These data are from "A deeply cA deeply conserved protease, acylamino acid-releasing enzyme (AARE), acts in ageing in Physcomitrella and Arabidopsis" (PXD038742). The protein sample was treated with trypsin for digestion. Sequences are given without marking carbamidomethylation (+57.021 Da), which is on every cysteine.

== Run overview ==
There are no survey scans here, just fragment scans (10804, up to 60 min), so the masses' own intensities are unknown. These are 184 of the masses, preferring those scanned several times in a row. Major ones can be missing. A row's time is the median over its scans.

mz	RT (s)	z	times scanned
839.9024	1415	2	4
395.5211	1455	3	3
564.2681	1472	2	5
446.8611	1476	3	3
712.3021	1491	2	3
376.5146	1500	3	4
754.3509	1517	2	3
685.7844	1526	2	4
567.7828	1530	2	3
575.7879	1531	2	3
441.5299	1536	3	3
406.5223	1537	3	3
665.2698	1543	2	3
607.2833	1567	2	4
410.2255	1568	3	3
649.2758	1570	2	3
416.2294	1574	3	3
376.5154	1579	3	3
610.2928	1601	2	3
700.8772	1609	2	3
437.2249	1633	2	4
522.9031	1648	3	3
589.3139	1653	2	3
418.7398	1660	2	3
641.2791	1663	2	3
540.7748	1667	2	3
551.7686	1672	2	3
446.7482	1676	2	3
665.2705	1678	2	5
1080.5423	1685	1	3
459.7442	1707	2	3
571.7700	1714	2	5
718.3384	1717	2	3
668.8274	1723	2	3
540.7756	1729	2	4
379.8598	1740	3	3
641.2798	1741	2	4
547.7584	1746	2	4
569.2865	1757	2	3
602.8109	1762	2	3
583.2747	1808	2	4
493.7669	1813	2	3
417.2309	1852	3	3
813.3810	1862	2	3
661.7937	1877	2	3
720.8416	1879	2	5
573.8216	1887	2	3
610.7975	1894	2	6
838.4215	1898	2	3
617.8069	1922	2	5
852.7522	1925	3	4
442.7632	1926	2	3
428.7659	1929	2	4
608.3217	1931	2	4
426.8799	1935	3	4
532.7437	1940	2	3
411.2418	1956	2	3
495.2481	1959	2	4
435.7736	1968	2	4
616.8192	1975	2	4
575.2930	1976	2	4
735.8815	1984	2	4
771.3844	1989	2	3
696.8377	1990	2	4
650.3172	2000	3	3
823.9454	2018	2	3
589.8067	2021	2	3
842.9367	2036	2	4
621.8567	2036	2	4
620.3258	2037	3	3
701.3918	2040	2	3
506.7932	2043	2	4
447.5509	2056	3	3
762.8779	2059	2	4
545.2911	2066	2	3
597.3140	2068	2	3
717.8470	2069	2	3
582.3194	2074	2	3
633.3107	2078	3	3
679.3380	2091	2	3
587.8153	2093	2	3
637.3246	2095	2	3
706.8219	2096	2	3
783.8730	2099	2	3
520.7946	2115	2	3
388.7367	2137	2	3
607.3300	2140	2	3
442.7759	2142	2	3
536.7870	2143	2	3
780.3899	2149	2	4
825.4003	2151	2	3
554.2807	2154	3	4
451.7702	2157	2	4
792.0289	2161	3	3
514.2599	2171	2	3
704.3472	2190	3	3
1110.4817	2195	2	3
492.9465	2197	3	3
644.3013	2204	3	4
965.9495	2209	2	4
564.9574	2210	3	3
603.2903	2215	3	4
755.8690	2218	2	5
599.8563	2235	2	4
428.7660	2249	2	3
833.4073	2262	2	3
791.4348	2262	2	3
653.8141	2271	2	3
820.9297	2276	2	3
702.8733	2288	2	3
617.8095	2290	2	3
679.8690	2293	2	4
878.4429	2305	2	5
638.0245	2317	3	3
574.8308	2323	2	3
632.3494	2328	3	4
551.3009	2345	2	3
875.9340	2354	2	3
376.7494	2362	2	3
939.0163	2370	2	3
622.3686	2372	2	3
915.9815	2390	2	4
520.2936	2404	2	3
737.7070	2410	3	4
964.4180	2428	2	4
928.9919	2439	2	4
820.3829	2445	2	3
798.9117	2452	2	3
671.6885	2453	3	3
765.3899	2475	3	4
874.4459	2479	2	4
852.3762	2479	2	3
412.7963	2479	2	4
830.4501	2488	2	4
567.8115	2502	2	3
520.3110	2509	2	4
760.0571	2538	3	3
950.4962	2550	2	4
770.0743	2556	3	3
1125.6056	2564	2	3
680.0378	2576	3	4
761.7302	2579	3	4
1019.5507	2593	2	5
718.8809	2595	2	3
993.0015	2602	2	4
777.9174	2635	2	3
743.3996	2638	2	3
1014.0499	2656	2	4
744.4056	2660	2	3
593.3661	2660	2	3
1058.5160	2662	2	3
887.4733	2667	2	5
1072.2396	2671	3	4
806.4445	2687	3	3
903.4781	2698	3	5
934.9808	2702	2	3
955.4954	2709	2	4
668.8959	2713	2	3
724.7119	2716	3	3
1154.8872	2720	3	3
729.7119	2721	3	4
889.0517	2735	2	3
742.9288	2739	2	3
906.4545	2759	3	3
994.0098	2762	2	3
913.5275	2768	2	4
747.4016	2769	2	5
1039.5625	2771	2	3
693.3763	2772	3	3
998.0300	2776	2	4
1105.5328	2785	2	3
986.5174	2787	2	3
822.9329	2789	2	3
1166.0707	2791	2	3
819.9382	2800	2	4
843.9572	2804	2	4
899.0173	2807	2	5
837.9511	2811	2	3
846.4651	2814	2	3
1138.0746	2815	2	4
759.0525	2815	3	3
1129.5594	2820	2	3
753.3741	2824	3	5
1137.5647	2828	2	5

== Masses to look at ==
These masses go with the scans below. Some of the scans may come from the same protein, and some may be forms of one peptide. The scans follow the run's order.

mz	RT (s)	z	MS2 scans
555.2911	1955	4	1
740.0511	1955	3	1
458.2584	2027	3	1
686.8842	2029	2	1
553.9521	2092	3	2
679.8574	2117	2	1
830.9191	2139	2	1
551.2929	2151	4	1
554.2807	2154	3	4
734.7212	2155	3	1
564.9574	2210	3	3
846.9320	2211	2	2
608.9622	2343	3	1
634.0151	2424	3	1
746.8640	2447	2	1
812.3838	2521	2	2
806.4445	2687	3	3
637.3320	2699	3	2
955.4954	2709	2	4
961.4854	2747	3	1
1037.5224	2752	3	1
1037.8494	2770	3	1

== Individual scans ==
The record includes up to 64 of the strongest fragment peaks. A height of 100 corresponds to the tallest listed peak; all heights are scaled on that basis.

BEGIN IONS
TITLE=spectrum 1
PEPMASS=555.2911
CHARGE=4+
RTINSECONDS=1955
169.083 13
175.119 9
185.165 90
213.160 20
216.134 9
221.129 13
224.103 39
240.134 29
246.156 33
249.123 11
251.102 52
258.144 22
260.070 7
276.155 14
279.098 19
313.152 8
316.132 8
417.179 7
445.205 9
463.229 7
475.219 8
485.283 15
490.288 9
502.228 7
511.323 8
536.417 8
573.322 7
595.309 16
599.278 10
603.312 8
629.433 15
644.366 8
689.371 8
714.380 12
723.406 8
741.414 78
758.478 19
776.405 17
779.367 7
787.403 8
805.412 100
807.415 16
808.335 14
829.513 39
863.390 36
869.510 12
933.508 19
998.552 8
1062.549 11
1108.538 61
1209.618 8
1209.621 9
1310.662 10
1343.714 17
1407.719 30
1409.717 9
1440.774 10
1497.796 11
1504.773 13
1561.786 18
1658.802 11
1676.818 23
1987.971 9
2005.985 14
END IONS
Proposed peptides:
1. LVNSKDGPPTFEKPAM[Oxidation]TIEK [99%]
Source protein: Ribulose bisphosphate carboxylase/oxygenase activase, chloroplastic (LOC112286590, A9TBP0, Physcomitrium patens) (or a close relative)
Ion assignments:
805.412 → y7
185.165 → a2
741.414 → y7-CH4SO
1407.719 → y12
1676.818 → y15
258.144 → y2-H2O
213.160 → b2
933.508 → y8
1561.786 → y14
1343.714 → y12-CH4SO
276.155 → y2
2005.985 → y18
1504.773 → y13
869.510 → y8-CH4SO
714.380 → b7
1658.802 → y15-H2O
1497.796 → y14-CH4SO
1062.549 → y9
1440.774 → y13-CH4SO
1310.662 → y11
445.205 → int(NSKD)
490.288 → y4
1987.971 → y18-H2O
787.403 → y7-H2O
475.219 → int(PTFE)
998.552 → y9-CH4SO
644.366 → y6-CH4SO
1209.618 → y10
603.312 → int(PTFEK)
316.132 → int(PAM[Oxidation])
573.322 → y5-CH4SO
417.179 → int(PAM[Oxidation]T)

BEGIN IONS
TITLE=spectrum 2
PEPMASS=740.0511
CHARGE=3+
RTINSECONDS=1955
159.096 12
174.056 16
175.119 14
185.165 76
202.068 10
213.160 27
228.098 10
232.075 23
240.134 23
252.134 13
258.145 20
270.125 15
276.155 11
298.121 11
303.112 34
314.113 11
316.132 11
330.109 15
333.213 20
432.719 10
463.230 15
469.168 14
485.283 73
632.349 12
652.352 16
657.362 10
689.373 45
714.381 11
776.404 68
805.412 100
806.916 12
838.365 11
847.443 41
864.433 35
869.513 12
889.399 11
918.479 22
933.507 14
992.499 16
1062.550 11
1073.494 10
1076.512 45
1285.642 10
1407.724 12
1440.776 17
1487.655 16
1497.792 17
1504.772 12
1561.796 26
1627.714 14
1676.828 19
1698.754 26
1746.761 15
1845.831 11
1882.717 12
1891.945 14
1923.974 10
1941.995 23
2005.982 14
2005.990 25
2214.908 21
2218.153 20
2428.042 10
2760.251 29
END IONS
The same neutral mass as scan 1, in a different charge state and at about the same time. Recurring here: that scan's y7, y8, y9, y12, y13, y14, y15 and y18.
Proposed peptides:
1. LVNSKDGPPTFEKPAM[Oxidation]TIEK [99%]
Source protein: Ribulose bisphosphate carboxylase/oxygenase activase, chloroplastic (LOC112286590, A9TBP0, Physcomitrium patens) (or a close relative)
Ion assignments:
805.412 → y7
185.165 → a2
213.160 → b2
1561.796 → y14
2005.990 → y18
1941.995 → y18-CH4SO
258.145 → y2-H2O
2218.153 → p
1676.828 → y15
1497.792 → y14-CH4SO
1440.776 → y13-CH4SO
992.499 → b10-NH3
1891.945 → y17
933.507 → y8
252.134 → int(GPP)
1504.772 → y13
869.513 → y8-CH4SO
1407.724 → y12
316.132 → int(PAM[Oxidation])
714.381 → b7
276.155 → y2
1062.550 → y9
1285.642 → b12
657.362 → b6

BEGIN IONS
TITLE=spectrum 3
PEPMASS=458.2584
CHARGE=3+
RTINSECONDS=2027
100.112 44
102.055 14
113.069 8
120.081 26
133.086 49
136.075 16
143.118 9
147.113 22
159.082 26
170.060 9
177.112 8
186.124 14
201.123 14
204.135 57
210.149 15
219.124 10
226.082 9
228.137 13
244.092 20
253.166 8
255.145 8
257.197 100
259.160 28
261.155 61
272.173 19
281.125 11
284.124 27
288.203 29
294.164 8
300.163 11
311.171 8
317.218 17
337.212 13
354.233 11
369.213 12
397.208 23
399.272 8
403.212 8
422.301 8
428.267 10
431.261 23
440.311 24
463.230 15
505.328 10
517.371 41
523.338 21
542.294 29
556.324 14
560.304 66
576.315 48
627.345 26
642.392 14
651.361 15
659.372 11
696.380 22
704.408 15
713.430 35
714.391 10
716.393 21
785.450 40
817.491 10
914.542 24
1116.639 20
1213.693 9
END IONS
Proposed peptides:
1. KWIAGTGVENIGK [99%]
Source protein: Ribulose bisphosphate carboxylase/oxygenase activase, chloroplastic (LOC112286590, A9TBP0, Physcomitrium patens)
Ion assignments:
560.304 → y5
204.135 → y2
576.315 → b11-H2O(2+)
542.294 → y5-H2O
431.261 → y4
696.380 → b7-H2O
147.113 → y1
716.393 → y7
317.218 → y3
556.324 → b5
186.124 → y2-H2O
102.055 → imm(E)
659.372 → y6
714.391 → b7
428.267 → b3
Likely interfering peptide: SAPGEIIKPGQFK [z=3] - y6 704.408, y7 817.491, y10 1116.639, y11 1213.693

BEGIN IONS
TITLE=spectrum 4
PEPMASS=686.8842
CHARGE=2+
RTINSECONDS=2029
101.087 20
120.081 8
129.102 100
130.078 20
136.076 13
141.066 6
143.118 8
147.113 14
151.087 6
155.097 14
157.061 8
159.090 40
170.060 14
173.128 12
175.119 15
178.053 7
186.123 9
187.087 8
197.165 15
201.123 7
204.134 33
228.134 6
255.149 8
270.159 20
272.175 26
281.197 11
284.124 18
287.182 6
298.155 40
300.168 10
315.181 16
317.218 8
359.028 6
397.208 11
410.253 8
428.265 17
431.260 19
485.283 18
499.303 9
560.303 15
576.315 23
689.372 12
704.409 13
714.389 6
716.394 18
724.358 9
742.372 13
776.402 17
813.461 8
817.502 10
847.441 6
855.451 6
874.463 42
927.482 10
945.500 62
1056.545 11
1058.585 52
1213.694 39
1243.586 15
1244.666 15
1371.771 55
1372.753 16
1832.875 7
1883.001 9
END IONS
Same neutral mass as scan 3, at another charge and at about the same time. The peaks in common include that scan's b3, b7, y1, y2, y3, y4, y5 and y7.
Proposed peptides:
1. KWIAGTGVENIGK [99%]
Source protein: Ribulose bisphosphate carboxylase/oxygenase activase, chloroplastic (LOC112286590, A9TBP0, Physcomitrium patens)
Ion assignments:
129.102 → y1-H2O
945.500 → y10
1058.585 → y11
874.463 → y9
159.090 → imm(W)
298.155 → b2-NH3
204.134 → y2
272.175 → int(WI-CO)
576.315 → b11-H2O(2+)
431.260 → y4
716.394 → y7
428.265 → b3
1372.753 → p
315.181 → b2
560.303 → y5
1244.666 → y12
147.113 → y1
1056.545 → b10
300.168 → int(WI)
927.482 → y10-H2O
186.123 → y2-H2O
499.303 → b4
317.218 → y3
813.461 → b8
410.253 → b3-H2O
228.134 → int(NI)
714.389 → b7

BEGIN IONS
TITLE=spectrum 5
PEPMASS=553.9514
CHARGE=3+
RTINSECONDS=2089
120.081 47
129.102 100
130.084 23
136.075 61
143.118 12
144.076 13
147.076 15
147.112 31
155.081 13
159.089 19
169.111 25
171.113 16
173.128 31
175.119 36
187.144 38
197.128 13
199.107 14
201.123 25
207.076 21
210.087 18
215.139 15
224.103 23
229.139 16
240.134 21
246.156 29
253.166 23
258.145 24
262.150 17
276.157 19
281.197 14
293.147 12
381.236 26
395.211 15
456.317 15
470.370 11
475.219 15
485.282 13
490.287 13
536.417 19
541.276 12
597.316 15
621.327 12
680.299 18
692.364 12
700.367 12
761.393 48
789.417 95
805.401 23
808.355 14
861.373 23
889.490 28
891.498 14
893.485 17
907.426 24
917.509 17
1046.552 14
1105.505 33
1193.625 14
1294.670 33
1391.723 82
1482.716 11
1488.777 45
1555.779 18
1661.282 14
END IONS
Proposed peptides:
1. NGPPTFEKPAMTIEK [99%]
Source protein: Ribulose bisphosphate carboxylase/oxygenase activase, chloroplastic (LOC112286590, A9TBP0, Physcomitrium patens)
Ion assignments:
129.102 → y1-H2O
789.417 → y7
1391.723 → y12
120.081 → imm(F)
1488.777 → y13
1294.670 → y11
147.112 → y1
258.145 → y2-H2O
130.084 → y1-NH3
276.157 → y2
917.509 → y8
597.316 → y10(2+)
395.211 → y7(2+)
475.219 → int(PTFE)
1046.552 → y9
1193.625 → y10
144.076 → a2
490.287 → y4
700.367 → int(PPTFEK)
692.364 → y6
621.327 → y5

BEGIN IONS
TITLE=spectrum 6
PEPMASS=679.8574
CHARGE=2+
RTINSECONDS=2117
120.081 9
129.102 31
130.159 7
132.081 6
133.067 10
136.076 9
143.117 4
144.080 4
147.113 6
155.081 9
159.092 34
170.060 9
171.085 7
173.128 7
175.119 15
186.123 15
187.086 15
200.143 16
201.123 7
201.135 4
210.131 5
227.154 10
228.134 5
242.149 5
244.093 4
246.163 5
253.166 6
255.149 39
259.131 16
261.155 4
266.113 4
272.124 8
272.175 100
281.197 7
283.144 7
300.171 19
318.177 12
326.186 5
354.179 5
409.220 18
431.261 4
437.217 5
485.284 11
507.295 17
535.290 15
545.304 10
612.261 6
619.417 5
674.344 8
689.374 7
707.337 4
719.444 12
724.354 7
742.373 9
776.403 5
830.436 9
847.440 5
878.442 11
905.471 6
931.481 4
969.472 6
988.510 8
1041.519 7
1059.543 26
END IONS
Proposed peptides:
1. WIAGTGVENIGKN [99%]
Source protein: Ribulose bisphosphate carboxylase/oxygenase activase, chloroplastic (LOC112286590, A9TBP0, Physcomitrium patens)
Ion assignments:
272.175 → a2
159.092 → imm(W)
1059.543 → y11
300.171 → b2
318.177 → y3
545.304 → y5
830.436 → y8
674.344 → y6
988.510 → y10
242.149 → int(IAG)
431.261 → y4
261.155 → y2
931.481 → y9

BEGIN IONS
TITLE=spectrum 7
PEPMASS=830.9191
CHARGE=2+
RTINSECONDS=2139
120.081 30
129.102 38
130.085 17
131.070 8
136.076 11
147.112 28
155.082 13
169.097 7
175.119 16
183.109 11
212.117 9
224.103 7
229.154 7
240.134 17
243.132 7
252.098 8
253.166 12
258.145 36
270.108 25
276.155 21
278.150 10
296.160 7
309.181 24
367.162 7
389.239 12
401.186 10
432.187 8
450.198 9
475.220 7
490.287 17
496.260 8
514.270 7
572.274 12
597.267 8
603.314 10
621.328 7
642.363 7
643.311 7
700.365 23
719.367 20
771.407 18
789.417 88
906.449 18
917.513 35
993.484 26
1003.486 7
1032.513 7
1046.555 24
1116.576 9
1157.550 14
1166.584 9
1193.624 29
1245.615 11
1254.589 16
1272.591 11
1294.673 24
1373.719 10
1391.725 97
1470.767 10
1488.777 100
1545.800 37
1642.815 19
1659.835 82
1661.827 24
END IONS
Proposed peptides:
1. DGPPTFEKPAMTIEK [99%]
Source protein: Ribulose bisphosphate carboxylase/oxygenase activase, chloroplastic (LOC112286590, A9TBP0, Physcomitrium patens) (or a close relative)
Ion assignments:
1488.777 → y13
1391.725 → y12
789.417 → y7
129.102 → y1-H2O
1545.800 → y14
258.145 → y2-H2O
917.513 → y8
120.081 → imm(F)
1193.624 → y10
147.112 → y1
270.108 → b3
1046.555 → y9
1294.673 → y11
700.365 → int(PPTFEK)
276.155 → y2
771.407 → y7-H2O
490.287 → y4
130.085 → y1-NH3
1254.589 → b12-H2O
155.082 → int(GP)
389.239 → y3
572.274 → int(PPTFE)
1272.591 → b12
1470.767 → y13-H2O
278.150 → int(PPT-H2O)
1373.719 → y12-H2O
603.314 → y5-H2O
401.186 → int(PAMT)
450.198 → b5-H2O
597.267 → b6-H2O
252.098 → b3-H2O
475.220 → int(PTFE)
621.328 → y5
367.162 → b4
514.270 → int(PAMTI)
643.311 → int(PAMTIE)
243.132 → int(IE)
296.160 → int(PPT)
169.097 → int(PA)

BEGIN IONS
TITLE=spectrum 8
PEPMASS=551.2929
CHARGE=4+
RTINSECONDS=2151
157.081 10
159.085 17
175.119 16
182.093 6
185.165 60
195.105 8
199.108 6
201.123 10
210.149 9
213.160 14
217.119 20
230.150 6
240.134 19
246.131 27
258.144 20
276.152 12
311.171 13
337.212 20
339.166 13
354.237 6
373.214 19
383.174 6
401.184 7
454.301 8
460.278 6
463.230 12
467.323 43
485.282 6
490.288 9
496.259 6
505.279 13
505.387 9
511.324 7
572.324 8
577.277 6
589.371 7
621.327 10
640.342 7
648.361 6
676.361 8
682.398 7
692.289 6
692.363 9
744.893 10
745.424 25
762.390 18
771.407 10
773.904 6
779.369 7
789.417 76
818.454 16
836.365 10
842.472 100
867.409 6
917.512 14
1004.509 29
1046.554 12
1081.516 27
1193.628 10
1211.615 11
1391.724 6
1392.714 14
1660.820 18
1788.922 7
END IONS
Relative to scan 2, this peptide measures about 15.99 Da lighter. Recurring here: scan 2's b2 and y2. Shifted by that mass: scan 2's y7 to 789.417, y8 to 917.512, y9 to 1046.554, y12 to 1391.724, y15 to 1660.820.
Proposed peptides:
1. LVNSKDGPPTFEKPAMTIEK [99%]
Source protein: Ribulose bisphosphate carboxylase/oxygenase activase, chloroplastic (LOC112286590, A9TBP0, Physcomitrium patens) (or a close relative)
Ion assignments:
789.417 → y7
185.165 → a2
258.144 → y2-H2O
1660.820 → y15
213.160 → b2
917.512 → y8
311.171 → y5(2+)
276.152 → y2
1046.554 → y9
621.327 → y5
744.893 → y13(2+)
1193.628 → y10
771.407 → y7-H2O
692.363 → y6
490.288 → y4
401.184 → int(PAMT)
1788.922 → y16
1391.724 → y12
496.259 → b10-H2O(2+)

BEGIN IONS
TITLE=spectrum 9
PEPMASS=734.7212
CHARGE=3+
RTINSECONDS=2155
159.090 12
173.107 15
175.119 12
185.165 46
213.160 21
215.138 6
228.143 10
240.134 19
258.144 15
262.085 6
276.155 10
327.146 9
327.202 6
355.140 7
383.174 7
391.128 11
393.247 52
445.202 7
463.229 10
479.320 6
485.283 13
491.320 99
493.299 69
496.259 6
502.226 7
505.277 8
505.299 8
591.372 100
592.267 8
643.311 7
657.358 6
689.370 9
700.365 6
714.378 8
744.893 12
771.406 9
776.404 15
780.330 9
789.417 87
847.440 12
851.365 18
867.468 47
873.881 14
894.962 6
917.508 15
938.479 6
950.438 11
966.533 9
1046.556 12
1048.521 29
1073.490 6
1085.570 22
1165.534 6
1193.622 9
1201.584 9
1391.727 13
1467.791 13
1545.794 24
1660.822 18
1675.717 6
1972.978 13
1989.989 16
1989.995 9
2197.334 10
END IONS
Same neutral mass as scan 8, in a different charge state and at about the same time. Recurring here: that scan's y2, y7, y8, y9, y10, y12, y13(2+) and y15.
Proposed peptides:
1. LVNSKDGPPTFEKPAMTIEK [99%]
Source protein: Ribulose bisphosphate carboxylase/oxygenase activase, chloroplastic (LOC112286590, A9TBP0, Physcomitrium patens) (or a close relative)
Ion assignments:
789.417 → y7
185.165 → a2
1545.794 → y14
213.160 → b2
1660.822 → y15
258.144 → y2-H2O
917.508 → y8
1972.978 → y18-NH3
1391.727 → y12
1046.556 → y9
744.893 → y13(2+)
276.155 → y2
1193.622 → y10
1989.995 → y18
771.406 → y7-H2O
714.378 → b7
445.202 → int(NSKD)
643.311 → int(PAMTIE)
894.962 → y16(2+)
938.479 → y17(2+)
657.358 → b6
496.259 → b10-H2O(2+)
327.202 → b3
700.365 → int(PPTFEK)

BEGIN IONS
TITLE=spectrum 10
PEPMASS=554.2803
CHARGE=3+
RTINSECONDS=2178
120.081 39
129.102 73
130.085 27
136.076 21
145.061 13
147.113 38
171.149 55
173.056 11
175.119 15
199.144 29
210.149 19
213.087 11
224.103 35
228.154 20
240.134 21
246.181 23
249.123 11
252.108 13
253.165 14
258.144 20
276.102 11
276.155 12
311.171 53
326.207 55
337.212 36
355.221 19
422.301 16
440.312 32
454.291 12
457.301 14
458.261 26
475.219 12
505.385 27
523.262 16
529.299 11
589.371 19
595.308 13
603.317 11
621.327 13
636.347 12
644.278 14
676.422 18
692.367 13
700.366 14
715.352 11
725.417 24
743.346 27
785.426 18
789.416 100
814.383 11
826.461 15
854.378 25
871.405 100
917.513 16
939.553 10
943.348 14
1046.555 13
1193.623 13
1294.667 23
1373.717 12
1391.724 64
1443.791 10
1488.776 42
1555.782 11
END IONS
Same neutral mass as scan 7, in a different charge state. The peaks in common include scan 7's y5, y7, y8, y9, y10, y11, y12 and y13.
Proposed peptides:
1. DGPPTFEKPAMTIEK [99%]
Source protein: Ribulose bisphosphate carboxylase/oxygenase activase, chloroplastic (LOC112286590, A9TBP0, Physcomitrium patens) (or a close relative)
Ion assignments:
789.416 → y7
129.102 → y1-H2O
1391.724 → y12
311.171 → y5(2+)
1488.776 → y13
120.081 → imm(F)
147.113 → y1
130.085 → y1-NH3
1294.667 → y11
258.144 → y2-H2O
917.513 → y8
700.366 → int(PPTFEK)
1046.555 → y9
1193.623 → y10
145.061 → a2
621.327 → y5
692.367 → y6
276.155 → y2
475.219 → int(PTFE)
1373.717 → y12-H2O
603.317 → y5-H2O
173.056 → b2

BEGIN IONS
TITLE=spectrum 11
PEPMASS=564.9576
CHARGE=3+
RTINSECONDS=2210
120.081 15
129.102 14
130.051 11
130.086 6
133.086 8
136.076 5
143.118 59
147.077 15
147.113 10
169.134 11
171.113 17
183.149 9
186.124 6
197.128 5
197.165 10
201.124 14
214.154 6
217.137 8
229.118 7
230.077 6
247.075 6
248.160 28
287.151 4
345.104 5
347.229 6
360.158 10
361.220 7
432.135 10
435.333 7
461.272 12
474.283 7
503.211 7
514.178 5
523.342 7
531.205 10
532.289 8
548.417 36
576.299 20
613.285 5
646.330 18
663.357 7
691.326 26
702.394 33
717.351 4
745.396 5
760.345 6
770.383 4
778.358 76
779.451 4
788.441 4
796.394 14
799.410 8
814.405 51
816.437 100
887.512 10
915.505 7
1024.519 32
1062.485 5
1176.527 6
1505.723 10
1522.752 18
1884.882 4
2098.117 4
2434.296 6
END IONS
Proposed peptides:
1. GIFRLDNVSDDNVTK [99%]
Source protein: Ribulose bisphosphate carboxylase/oxygenase activase, chloroplastic (LOC112286590, A9TBP0, Physcomitrium patens)
Ion assignments:
816.437 → b7
778.358 → y7
143.118 → a2
702.394 → b6
248.160 → y2
691.326 → y6
576.299 → y5
1522.752 → y13
171.113 → b2
120.081 → imm(F)
201.124 → int(VT)
129.102 → y1-H2O
461.272 → y4
1505.723 → y13-NH3
432.135 → int(SDDN)
887.512 → a8
147.113 → y1
532.289 → int(FRLD)
799.410 → b7-NH3
229.118 → int(LD)
474.283 → b4
915.505 → b8
130.086 → y1-NH3
347.229 → y3
760.345 → y7-H2O
230.077 → int(DN)
345.104 → int(DDN)
788.441 → a7

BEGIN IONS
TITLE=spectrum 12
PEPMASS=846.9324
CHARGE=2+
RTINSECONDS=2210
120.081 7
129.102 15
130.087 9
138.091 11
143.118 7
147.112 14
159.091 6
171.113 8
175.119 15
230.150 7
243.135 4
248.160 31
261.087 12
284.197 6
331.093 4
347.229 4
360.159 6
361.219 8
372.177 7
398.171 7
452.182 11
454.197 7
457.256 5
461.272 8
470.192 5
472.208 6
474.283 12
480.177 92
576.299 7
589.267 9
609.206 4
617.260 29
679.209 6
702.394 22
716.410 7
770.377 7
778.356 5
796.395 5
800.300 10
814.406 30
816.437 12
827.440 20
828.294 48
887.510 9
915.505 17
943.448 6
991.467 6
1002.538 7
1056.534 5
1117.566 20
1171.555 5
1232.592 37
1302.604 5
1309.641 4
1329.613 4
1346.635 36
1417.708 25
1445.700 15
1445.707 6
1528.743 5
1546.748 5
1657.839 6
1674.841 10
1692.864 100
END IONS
The same neutral mass as scan 11, at another charge and at about the same time. Shared peaks include scan 11's b7, b8, y1, y2, y3, y4, y5 and y7.
Proposed peptides:
1. GIFRLDNVSDDNVTK [99%]
Source protein: Ribulose bisphosphate carboxylase/oxygenase activase, chloroplastic (LOC112286590, A9TBP0, Physcomitrium patens)
Ion assignments:
1692.864 → p
1232.592 → b11
1346.635 → b12
248.160 → y2
1417.708 → a13
702.394 → b6
1117.566 → b10
915.505 → b8
129.102 → y1-H2O
1445.700 → b13
147.112 → y1
816.437 → b7
474.283 → b4
887.510 → a8
130.087 → y1-NH3
461.272 → y4
171.113 → b2
1002.538 → b9
576.299 → y5
143.118 → a2
120.081 → imm(F)
230.150 → y2-H2O
991.467 → y9
1546.748 → b14
778.356 → y7
457.256 → b4-NH3
1528.743 → b14-H2O
1329.613 → b12-NH3
347.229 → y3

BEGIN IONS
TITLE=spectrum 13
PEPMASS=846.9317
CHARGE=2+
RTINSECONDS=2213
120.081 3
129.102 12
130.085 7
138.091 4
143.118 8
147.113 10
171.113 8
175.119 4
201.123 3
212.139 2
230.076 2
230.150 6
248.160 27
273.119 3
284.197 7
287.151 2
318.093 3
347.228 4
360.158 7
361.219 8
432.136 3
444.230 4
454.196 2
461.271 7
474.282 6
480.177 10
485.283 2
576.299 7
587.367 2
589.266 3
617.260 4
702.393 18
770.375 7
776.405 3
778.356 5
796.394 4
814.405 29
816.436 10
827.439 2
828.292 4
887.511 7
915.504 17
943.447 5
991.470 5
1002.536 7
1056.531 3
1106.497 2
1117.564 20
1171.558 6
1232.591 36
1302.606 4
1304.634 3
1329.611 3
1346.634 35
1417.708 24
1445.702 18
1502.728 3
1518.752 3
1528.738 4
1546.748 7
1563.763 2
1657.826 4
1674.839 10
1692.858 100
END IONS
The same precursor as scan 12 and at about the same time. Recurring here: scan 12's b14, y1, y2, y3, y4, y5, y7 and y9.
Proposed peptides:
1. GIFRLDNVSDDNVTK [99%]
Source protein: Ribulose bisphosphate carboxylase/oxygenase activase, chloroplastic (LOC112286590, A9TBP0, Physcomitrium patens)
Ion assignments:
1692.858 → p
1232.591 → b11
1346.634 → b12
248.160 → y2
1417.708 → a13
1117.564 → b10
702.393 → b6
1445.702 → b13
915.504 → b8
129.102 → y1-H2O
816.436 → b7
147.113 → y1
171.113 → b2
143.118 → a2
130.085 → y1-NH3
1002.536 → b9
461.271 → y4
887.511 → a8
1546.748 → b14
576.299 → y5
230.150 → y2-H2O
474.282 → b4
778.356 → y7
991.470 → y9
1528.738 → b14-H2O
347.228 → y3
1329.611 → b12-NH3
120.081 → imm(F)
432.136 → int(SDDN)
201.123 → int(VT)
318.093 → int(SDD)
1518.752 → a14
230.076 → int(DN)
1106.497 → y10
587.367 → b5

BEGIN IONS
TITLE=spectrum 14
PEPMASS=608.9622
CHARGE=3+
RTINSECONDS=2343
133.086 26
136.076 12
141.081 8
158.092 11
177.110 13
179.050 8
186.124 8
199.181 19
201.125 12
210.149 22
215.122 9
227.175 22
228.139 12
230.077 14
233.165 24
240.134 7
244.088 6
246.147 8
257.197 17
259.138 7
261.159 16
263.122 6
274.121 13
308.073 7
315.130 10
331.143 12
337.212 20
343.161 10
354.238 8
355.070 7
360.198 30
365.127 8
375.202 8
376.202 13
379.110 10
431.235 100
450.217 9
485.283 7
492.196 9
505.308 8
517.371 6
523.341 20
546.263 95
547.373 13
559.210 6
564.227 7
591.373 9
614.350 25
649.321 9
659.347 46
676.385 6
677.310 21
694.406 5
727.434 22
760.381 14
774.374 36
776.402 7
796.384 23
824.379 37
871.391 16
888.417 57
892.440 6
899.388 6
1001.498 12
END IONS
Proposed peptides:
1. GKM[Oxidation]CALFINDLDAGAGR [99%]
Source protein: Ribulose bisphosphate carboxylase/oxygenase activase, chloroplastic (LOC112286590, A9TBP0, Physcomitrium patens)
Ion assignments:
431.235 → y5
546.263 → y6
888.417 → y9
659.347 → y7
824.379 → b7
774.374 → y8
360.198 → y4
233.165 → int(LF-CO)
796.384 → a7
677.310 → b6
871.391 → y9-NH3
261.159 → int(LF)
760.381 → b7-CH4SO
230.077 → int(ND)
1001.498 → y10
158.092 → y1-NH3
343.161 → int(IND)
379.110 → int(M[Oxidation]CA)
315.130 → int(DAGA)
492.196 → int(M[Oxidation]CAL)
375.202 → int(FIN)
186.124 → b2
308.073 → int(M[Oxidation]C)
564.227 → b5

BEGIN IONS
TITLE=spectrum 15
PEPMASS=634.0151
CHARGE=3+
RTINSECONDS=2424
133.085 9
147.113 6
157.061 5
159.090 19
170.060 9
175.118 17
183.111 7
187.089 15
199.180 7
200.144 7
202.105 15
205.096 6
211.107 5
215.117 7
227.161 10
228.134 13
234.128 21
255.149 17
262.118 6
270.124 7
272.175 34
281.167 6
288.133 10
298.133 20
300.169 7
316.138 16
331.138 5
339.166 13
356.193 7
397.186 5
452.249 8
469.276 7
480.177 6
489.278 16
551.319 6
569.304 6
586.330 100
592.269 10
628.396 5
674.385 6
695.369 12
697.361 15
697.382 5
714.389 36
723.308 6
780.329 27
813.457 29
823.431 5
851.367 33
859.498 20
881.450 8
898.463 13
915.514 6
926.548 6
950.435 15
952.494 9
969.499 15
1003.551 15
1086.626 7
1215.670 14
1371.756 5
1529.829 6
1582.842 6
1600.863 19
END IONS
Compared with scan 6, this peptide measures about 541.32 Da heavier. Recurring here: that scan's b2. Shifted by that mass: that scan's y3 to 859.498 (y8 here), y5 to 1086.626 (y10 here), y6 to 1215.670 (y11 here), y8 to 1371.756 (y13 here), y10 to 1529.829 (y15 here).
Proposed peptides:
1. WIAGTGVENIGKNLVNSK [90%]
Source protein: Ribulose bisphosphate carboxylase/oxygenase activase, chloroplastic (LOC112286590, A9TBP0, Physcomitrium patens)
Ion assignments:
272.175 → a2
859.498 → y8
159.090 → imm(W)
1600.863 → y16
1215.670 → y11
300.169 → b2
1086.626 → y10
1529.829 → y15
147.113 → y1
674.385 → y6
1582.842 → y16-H2O
1371.756 → y13

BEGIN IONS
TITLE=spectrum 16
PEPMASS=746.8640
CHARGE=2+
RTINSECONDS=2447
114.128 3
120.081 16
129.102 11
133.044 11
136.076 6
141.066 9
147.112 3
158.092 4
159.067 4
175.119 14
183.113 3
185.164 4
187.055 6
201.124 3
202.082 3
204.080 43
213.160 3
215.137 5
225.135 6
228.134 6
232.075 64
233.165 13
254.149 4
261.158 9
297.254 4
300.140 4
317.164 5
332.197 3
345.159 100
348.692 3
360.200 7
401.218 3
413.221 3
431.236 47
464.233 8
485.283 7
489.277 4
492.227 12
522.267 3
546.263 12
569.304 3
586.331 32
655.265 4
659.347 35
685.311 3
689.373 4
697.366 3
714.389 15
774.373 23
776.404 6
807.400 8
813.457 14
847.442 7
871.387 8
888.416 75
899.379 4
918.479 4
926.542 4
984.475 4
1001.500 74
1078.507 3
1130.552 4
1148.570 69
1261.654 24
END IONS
Compared with scan 14, the neutral mass is about 332.15 Da lighter. Shared peaks include scan 14's y4, y5, y6, y7, y8, y9 and y10. Shifted by that mass: that scan's b5 to 232.075 (b2 here), b6 to 345.159 (b3 here), b7 to 492.227 (b4 here).
Proposed peptides:
1. CALFINDLDAGAGR [99%]
Source protein: Ribulose bisphosphate carboxylase/oxygenase activase, chloroplastic (LOC112286590, A9TBP0, Physcomitrium patens)
Ion assignments:
345.159 → b3
888.416 → y9
1001.500 → y10
1148.570 → y11
232.075 → b2
431.236 → y5
204.080 → a2
659.347 → y7
1261.654 → y12
774.373 → y8
120.081 → imm(F)
175.119 → y1
233.165 → int(LF-CO)
546.263 → y6
492.227 → b4
133.044 → a1
261.158 → int(LF)
871.387 → y9-NH3
464.233 → a4
360.200 → y4
228.134 → int(IN)
317.164 → a3
1130.552 → y11-H2O
158.092 → y1-NH3
984.475 → y10-NH3
332.197 → int(ALF)

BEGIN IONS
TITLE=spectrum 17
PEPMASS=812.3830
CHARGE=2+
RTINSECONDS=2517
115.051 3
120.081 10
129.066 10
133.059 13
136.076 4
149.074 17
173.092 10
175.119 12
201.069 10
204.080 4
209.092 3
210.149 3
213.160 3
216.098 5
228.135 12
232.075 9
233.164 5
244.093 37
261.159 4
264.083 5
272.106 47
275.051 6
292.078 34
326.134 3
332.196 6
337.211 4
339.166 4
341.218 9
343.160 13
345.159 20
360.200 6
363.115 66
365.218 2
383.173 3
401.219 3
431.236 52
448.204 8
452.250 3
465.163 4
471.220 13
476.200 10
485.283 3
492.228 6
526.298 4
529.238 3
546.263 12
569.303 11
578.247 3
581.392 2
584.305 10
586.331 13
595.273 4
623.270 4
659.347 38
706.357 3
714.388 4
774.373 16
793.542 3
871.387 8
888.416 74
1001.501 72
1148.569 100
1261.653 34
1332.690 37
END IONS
Relative to scan 16, this peptide measures about 131.04 Da heavier. The peaks in common include scan 16's y5, y6, y7, y8, y9, y10, y11 and y12. Moved by the same mass: that scan's b2 to 363.115 (b3 here), b3 to 476.200 (b4 here), b4 to 623.270 (b5 here).
Proposed peptides:
1. MCALFINDLDAGAGR [99%]
Source protein: Ribulose bisphosphate carboxylase/oxygenase activase, chloroplastic (LOC112286590, A9TBP0, Physcomitrium patens)
Ion assignments:
1148.569 → y11
888.416 → y9
1001.501 → y10
363.115 → b3
431.236 → y5
659.347 → y7
244.093 → int(DAG)
1332.690 → y13
1261.653 → y12
292.078 → b2
345.159 → int(CAL)
774.373 → y8
343.160 → int(IND)
175.119 → y1
228.135 → int(IN)
546.263 → y6
120.081 → imm(F)
129.066 → int(AG)
476.200 → b4
232.075 → int(CA)
871.387 → y9-NH3
448.204 → a4
360.200 → y4
332.196 → int(ALF)
492.228 → int(CALF)
264.083 → a2
233.164 → int(LF-CO)
623.270 → b5
595.273 → a5
204.080 → int(CA-CO)
261.159 → int(LF)
529.238 → y6-NH3

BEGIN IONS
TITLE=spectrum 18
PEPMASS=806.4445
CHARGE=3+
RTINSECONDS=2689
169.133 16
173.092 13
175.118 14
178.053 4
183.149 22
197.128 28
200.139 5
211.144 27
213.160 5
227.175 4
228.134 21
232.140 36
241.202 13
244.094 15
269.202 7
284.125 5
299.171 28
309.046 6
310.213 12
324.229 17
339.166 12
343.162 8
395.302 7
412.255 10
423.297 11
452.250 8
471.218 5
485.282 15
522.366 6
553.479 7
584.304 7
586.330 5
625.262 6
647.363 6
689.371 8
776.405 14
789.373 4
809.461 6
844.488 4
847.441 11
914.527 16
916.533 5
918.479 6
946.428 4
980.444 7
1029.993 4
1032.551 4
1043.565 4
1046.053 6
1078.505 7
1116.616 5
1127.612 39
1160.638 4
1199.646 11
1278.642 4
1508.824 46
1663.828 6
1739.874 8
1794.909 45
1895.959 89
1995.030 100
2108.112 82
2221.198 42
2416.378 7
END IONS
Proposed peptides:
1. VPIIVTGNDFSTLYAPLIRDGR [90%]
Source protein: Ribulose bisphosphate carboxylase/oxygenase activase, chloroplastic (LOC112286590, A9TBP0, Physcomitrium patens)
Ion assignments:
1995.030 → y18
1895.959 → y17
2108.112 → y19
1508.824 → y13
1794.909 → y16
2221.198 → y20
232.140 → y2
197.128 → b2
211.144 → int(PI)
183.149 → int(PI-CO)
324.229 → int(PII)
169.133 → a2
175.118 → y1
310.213 → b3
423.297 → b4
395.302 → a4
809.461 → y7-NH3
522.366 → b5
1046.053 → y19-NH3(2+)
213.160 → int(IV)
227.175 → int(II)
1043.565 → y9-NH3

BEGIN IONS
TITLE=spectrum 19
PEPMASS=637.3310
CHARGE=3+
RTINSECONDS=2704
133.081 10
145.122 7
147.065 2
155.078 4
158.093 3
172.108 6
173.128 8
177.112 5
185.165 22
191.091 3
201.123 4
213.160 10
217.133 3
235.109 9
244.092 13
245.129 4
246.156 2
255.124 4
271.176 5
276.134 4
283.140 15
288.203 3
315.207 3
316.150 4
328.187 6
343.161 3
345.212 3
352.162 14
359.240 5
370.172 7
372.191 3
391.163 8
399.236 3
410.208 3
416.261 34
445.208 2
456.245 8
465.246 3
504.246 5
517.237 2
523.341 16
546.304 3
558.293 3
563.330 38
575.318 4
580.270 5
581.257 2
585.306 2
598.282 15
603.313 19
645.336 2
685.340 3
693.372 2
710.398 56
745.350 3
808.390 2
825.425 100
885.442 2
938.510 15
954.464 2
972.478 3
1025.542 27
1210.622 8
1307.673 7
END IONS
Proposed peptides:
1. LVDQFPGQSIDFFGALR [99%]
Source protein: Ribulose bisphosphate carboxylase/oxygenase activase, chloroplastic (LOC112286590, A9TBP0, Physcomitrium patens)
Ion assignments:
825.425 → y7
710.398 → y6
563.330 → y5
416.261 → y4
1025.542 → y9
185.165 → a2
603.313 → b5
598.282 → int(PGQSID)
283.140 → int(PGQ)
938.510 → y8
244.092 → int(DQ)
213.160 → b2
1210.622 → y11
391.163 → int(DQF)
173.128 → int(SI-CO)
456.245 → b4
1307.673 → y12
370.172 → int(PGQS)
328.187 → b3
271.176 → y2-NH3
359.240 → y3
575.318 → a5
316.150 → int(SID)
201.123 → int(SI)
245.129 → int(FP)
276.134 → int(QF)
217.133 → int(FP-CO)
158.093 → y1-NH3
972.478 → b9
399.236 → y4-NH3
288.203 → y2
546.304 → y5-NH3
343.161 → int(VDQ)
693.372 → y6-NH3
585.306 → b5-H2O
954.464 → b9-H2O
885.442 → b8
645.336 → y12-H2O(2+)

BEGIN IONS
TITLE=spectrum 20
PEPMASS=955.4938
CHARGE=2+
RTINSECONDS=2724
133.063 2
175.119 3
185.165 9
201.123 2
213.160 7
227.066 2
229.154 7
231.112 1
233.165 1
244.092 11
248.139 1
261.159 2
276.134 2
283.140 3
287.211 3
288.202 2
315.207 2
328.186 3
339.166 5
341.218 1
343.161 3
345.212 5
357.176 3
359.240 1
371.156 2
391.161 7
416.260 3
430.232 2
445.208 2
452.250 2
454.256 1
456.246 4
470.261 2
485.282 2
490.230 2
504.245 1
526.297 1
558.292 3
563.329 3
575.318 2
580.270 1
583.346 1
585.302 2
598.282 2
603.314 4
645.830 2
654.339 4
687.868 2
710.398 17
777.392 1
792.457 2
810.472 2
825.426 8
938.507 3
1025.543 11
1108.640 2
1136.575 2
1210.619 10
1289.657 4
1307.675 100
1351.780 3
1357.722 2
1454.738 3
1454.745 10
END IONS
The same neutral mass as scan 19, at another charge and at about the same time. Shared peaks include scan 19's y4, y5, y6, y7, y8, y9, y11 and y12.
Proposed peptides:
1. LVDQFPGQSIDFFGALR [99%]
Source protein: Ribulose bisphosphate carboxylase/oxygenase activase, chloroplastic (LOC112286590, A9TBP0, Physcomitrium patens)
Ion assignments:
1307.675 → y12
710.398 → y6
1025.543 → y9
244.092 → int(DQ)
1210.619 → y11
1454.745 → y13
185.165 → a2
825.426 → y7
391.161 → int(DQF)
213.160 → b2
456.246 → b4
654.339 → y12(2+)
1289.657 → y12-H2O
603.314 → b5
175.119 → y1
416.260 → y4
328.186 → b3
343.161 → int(VDQ)
283.140 → int(PGQ)
938.507 → y8
563.329 → y5
1136.575 → y10-NH3
585.302 → b5-H2O
276.134 → int(QF)
201.123 → int(SI)
598.282 → int(PGQSID)
288.202 → y2
490.230 → int(VDQF)
645.830 → y12-NH3(2+)
575.318 → a5
248.139 → int(QF-CO)
359.240 → y3

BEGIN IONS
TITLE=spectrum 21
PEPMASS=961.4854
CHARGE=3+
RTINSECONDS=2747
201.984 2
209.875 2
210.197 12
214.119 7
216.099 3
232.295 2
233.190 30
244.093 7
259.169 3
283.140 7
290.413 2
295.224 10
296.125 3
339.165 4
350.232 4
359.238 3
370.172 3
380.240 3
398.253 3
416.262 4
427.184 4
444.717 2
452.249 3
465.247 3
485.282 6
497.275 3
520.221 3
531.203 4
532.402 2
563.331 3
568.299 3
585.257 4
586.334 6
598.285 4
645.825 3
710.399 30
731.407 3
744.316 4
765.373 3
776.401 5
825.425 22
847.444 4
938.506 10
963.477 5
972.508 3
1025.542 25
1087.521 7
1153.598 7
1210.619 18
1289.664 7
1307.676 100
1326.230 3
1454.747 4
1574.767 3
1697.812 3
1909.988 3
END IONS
Against scan 20, the neutral mass is about 972.46 Da heavier. Recurring here: that scan's y5, y6, y7, y8, y9, y11, y12 and y13.
Proposed peptides:
1. NVSDDNVTKLVDQFPGQSIDFFGALR [99%]
Source protein: Ribulose bisphosphate carboxylase/oxygenase activase, chloroplastic (LOC112286590, A9TBP0, Physcomitrium patens)
Ion assignments:
1307.676 → y12
710.399 → y6
1025.542 → y9
825.425 → y7
1210.619 → y11
938.506 → y8
1153.598 → y10
1289.664 → y12-H2O
283.140 → b3-H2O
244.093 → int(DQ)
214.119 → b2
744.316 → b7
531.203 → b5
1454.747 → y13
598.285 → int(PGQSID)
416.262 → y4
398.253 → y4-H2O
568.299 → y10-H2O(2+)
645.825 → y12-NH3(2+)
370.172 → int(PGQS)
1697.812 → y15
563.331 → y5
1909.988 → y17
216.099 → int(QS)
359.238 → y3

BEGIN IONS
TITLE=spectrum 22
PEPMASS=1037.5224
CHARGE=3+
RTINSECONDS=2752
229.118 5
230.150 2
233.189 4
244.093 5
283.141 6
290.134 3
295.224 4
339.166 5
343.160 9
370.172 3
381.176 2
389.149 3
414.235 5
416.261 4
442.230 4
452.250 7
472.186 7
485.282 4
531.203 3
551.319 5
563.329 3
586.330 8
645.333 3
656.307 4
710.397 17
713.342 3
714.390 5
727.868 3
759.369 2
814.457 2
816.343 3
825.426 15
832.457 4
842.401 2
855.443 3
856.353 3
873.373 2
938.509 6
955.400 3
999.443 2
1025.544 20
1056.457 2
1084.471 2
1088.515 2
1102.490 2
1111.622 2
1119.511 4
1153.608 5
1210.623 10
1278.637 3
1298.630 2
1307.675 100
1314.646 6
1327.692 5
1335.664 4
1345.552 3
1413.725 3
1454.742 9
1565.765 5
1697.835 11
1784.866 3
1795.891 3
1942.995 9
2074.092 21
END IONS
Against scan 21, this peptide measures about 228.11 Da heavier. Shared peaks include scan 21's y7, y8, y9, y10, y11, y12, y13 and y15. Moved by the same mass: that scan's b2 to 442.230 (b4 here).
Proposed peptides:
1. LDNVSDDNVTKLVDQFPGQSIDFFGALR [99%]
Source protein: Ribulose bisphosphate carboxylase/oxygenase activase, chloroplastic (LOC112286590, A9TBP0, Physcomitrium patens)
Ion assignments:
1307.675 → y12
1025.544 → y9
710.397 → y6
825.426 → y7
1697.835 → y15
1210.623 → y11
343.160 → b3
1454.742 → y13
938.509 → y8
1314.646 → b12
283.141 → int(PGQ)
229.118 → b2
1153.608 → y10
1565.765 → y14-NH3
244.093 → int(DQ)
414.235 → a4
416.261 → y4
442.230 → b4
563.329 → y5
955.400 → b9-NH3
370.172 → int(PGQS)
645.333 → y12-H2O(2+)
1413.725 → b13
727.868 → y13(2+)
1056.457 → b10-NH3
230.150 → int(TK)

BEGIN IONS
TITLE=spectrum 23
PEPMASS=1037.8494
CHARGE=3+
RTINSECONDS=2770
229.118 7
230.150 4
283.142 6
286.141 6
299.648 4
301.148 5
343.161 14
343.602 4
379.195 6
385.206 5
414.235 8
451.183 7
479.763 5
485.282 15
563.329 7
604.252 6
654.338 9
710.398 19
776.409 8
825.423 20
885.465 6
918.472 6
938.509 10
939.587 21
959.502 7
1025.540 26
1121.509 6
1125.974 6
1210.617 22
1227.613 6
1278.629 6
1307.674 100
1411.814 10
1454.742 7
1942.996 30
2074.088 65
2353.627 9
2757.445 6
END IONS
Compared with scan 22, the neutral mass is about 0.98 Da heavier. The peaks in common include scan 22's y5, y6, y7, y8, y9, y11, y12 and y13.
Proposed peptides:
1. LDNVSDDN[Deamidated]VTKLVDQFPGQSIDFFGALR [50%]
2. LDNVSDDNVTKLVDQFPGQSIDFFGALR picked at isotope +1 [20%]
3. LDNVSDDNVTKLVDQ[Deamidated]FPGQSIDFFGALR [15%]
Source protein: Ribulose bisphosphate carboxylase/oxygenase activase, chloroplastic (LOC112286590, A9TBP0, Physcomitrium patens)
Ion assignments (best match):
1307.674 → y12
1025.540 → y9
1210.617 → y11
825.423 → y7
710.398 → y6
343.161 → b3
938.509 → y8
654.338 → y12(2+)
229.118 → b2
563.329 → y5
1454.742 → y13
283.142 → int(PGQ)
301.148 → int(NVS)
230.150 → int(TK)

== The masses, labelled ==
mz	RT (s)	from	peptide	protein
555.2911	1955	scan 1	LVNSKDGPPTFEKPAM[Oxidation]TIEK	Ribulose bisphosphate carboxylase/oxygenase activase, chloroplastic (A9TBP0) (or a close relative)
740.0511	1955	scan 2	LVNSKDGPPTFEKPAM[Oxidation]TIEK	Ribulose bisphosphate carboxylase/oxygenase activase, chloroplastic (A9TBP0) (or a close relative)
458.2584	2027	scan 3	KWIAGTGVENIGK	Ribulose bisphosphate carboxylase/oxygenase activase, chloroplastic (A9TBP0)
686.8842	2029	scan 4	KWIAGTGVENIGK	Ribulose bisphosphate carboxylase/oxygenase activase, chloroplastic (A9TBP0)
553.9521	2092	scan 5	NGPPTFEKPAMTIEK	Ribulose bisphosphate carboxylase/oxygenase activase, chloroplastic (A9TBP0)
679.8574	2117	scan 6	WIAGTGVENIGKN	Ribulose bisphosphate carboxylase/oxygenase activase, chloroplastic (A9TBP0)
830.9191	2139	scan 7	DGPPTFEKPAMTIEK	Ribulose bisphosphate carboxylase/oxygenase activase, chloroplastic (A9TBP0) (or a close relative)
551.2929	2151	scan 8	LVNSKDGPPTFEKPAMTIEK	Ribulose bisphosphate carboxylase/oxygenase activase, chloroplastic (A9TBP0) (or a close relative)
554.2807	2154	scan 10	DGPPTFEKPAMTIEK	Ribulose bisphosphate carboxylase/oxygenase activase, chloroplastic (A9TBP0) (or a close relative)
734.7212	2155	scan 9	LVNSKDGPPTFEKPAMTIEK	Ribulose bisphosphate carboxylase/oxygenase activase, chloroplastic (A9TBP0) (or a close relative)
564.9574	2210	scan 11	GIFRLDNVSDDNVTK	Ribulose bisphosphate carboxylase/oxygenase activase, chloroplastic (A9TBP0)
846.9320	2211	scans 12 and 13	GIFRLDNVSDDNVTK	Ribulose bisphosphate carboxylase/oxygenase activase, chloroplastic (A9TBP0)
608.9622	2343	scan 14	GKM[Oxidation]CALFINDLDAGAGR	Ribulose bisphosphate carboxylase/oxygenase activase, chloroplastic (A9TBP0)
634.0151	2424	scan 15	WIAGTGVENIGKNLVNSK	Ribulose bisphosphate carboxylase/oxygenase activase, chloroplastic (A9TBP0)
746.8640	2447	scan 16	CALFINDLDAGAGR	Ribulose bisphosphate carboxylase/oxygenase activase, chloroplastic (A9TBP0)
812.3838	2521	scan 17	MCALFINDLDAGAGR	Ribulose bisphosphate carboxylase/oxygenase activase, chloroplastic (A9TBP0)
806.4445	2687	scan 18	VPIIVTGNDFSTLYAPLIRDGR	Ribulose bisphosphate carboxylase/oxygenase activase, chloroplastic (A9TBP0)
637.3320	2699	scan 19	LVDQFPGQSIDFFGALR	Ribulose bisphosphate carboxylase/oxygenase activase, chloroplastic (A9TBP0)
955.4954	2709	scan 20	LVDQFPGQSIDFFGALR	Ribulose bisphosphate carboxylase/oxygenase activase, chloroplastic (A9TBP0)
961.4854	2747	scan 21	NVSDDNVTKLVDQFPGQSIDFFGALR	Ribulose bisphosphate carboxylase/oxygenase activase, chloroplastic (A9TBP0)
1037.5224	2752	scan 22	LDNVSDDNVTKLVDQFPGQSIDFFGALR	Ribulose bisphosphate carboxylase/oxygenase activase, chloroplastic (A9TBP0)
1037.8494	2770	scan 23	LDNVSDDN[Deamidated]VTKLVDQFPGQSIDFFGALR (uncertain)	Ribulose bisphosphate carboxylase/oxygenase activase, chloroplastic (A9TBP0)

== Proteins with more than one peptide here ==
- Scans 1, 2, 3, 4, 5, 6, 7, 8, 9, 10, 11, 12, 13, 14, 15, 16, 17, 18, 19, 20, 21, 22 and 23: 14 peptides of Ribulose bisphosphate carboxylase/oxygenase activase, chloroplastic (LOC112286590, A9TBP0, Physcomitrium patens). These scans cover residues 220-236, 278-299, 318-349 and 359-392 of its 445 residues. 2 of the peptides could also come from a close relative.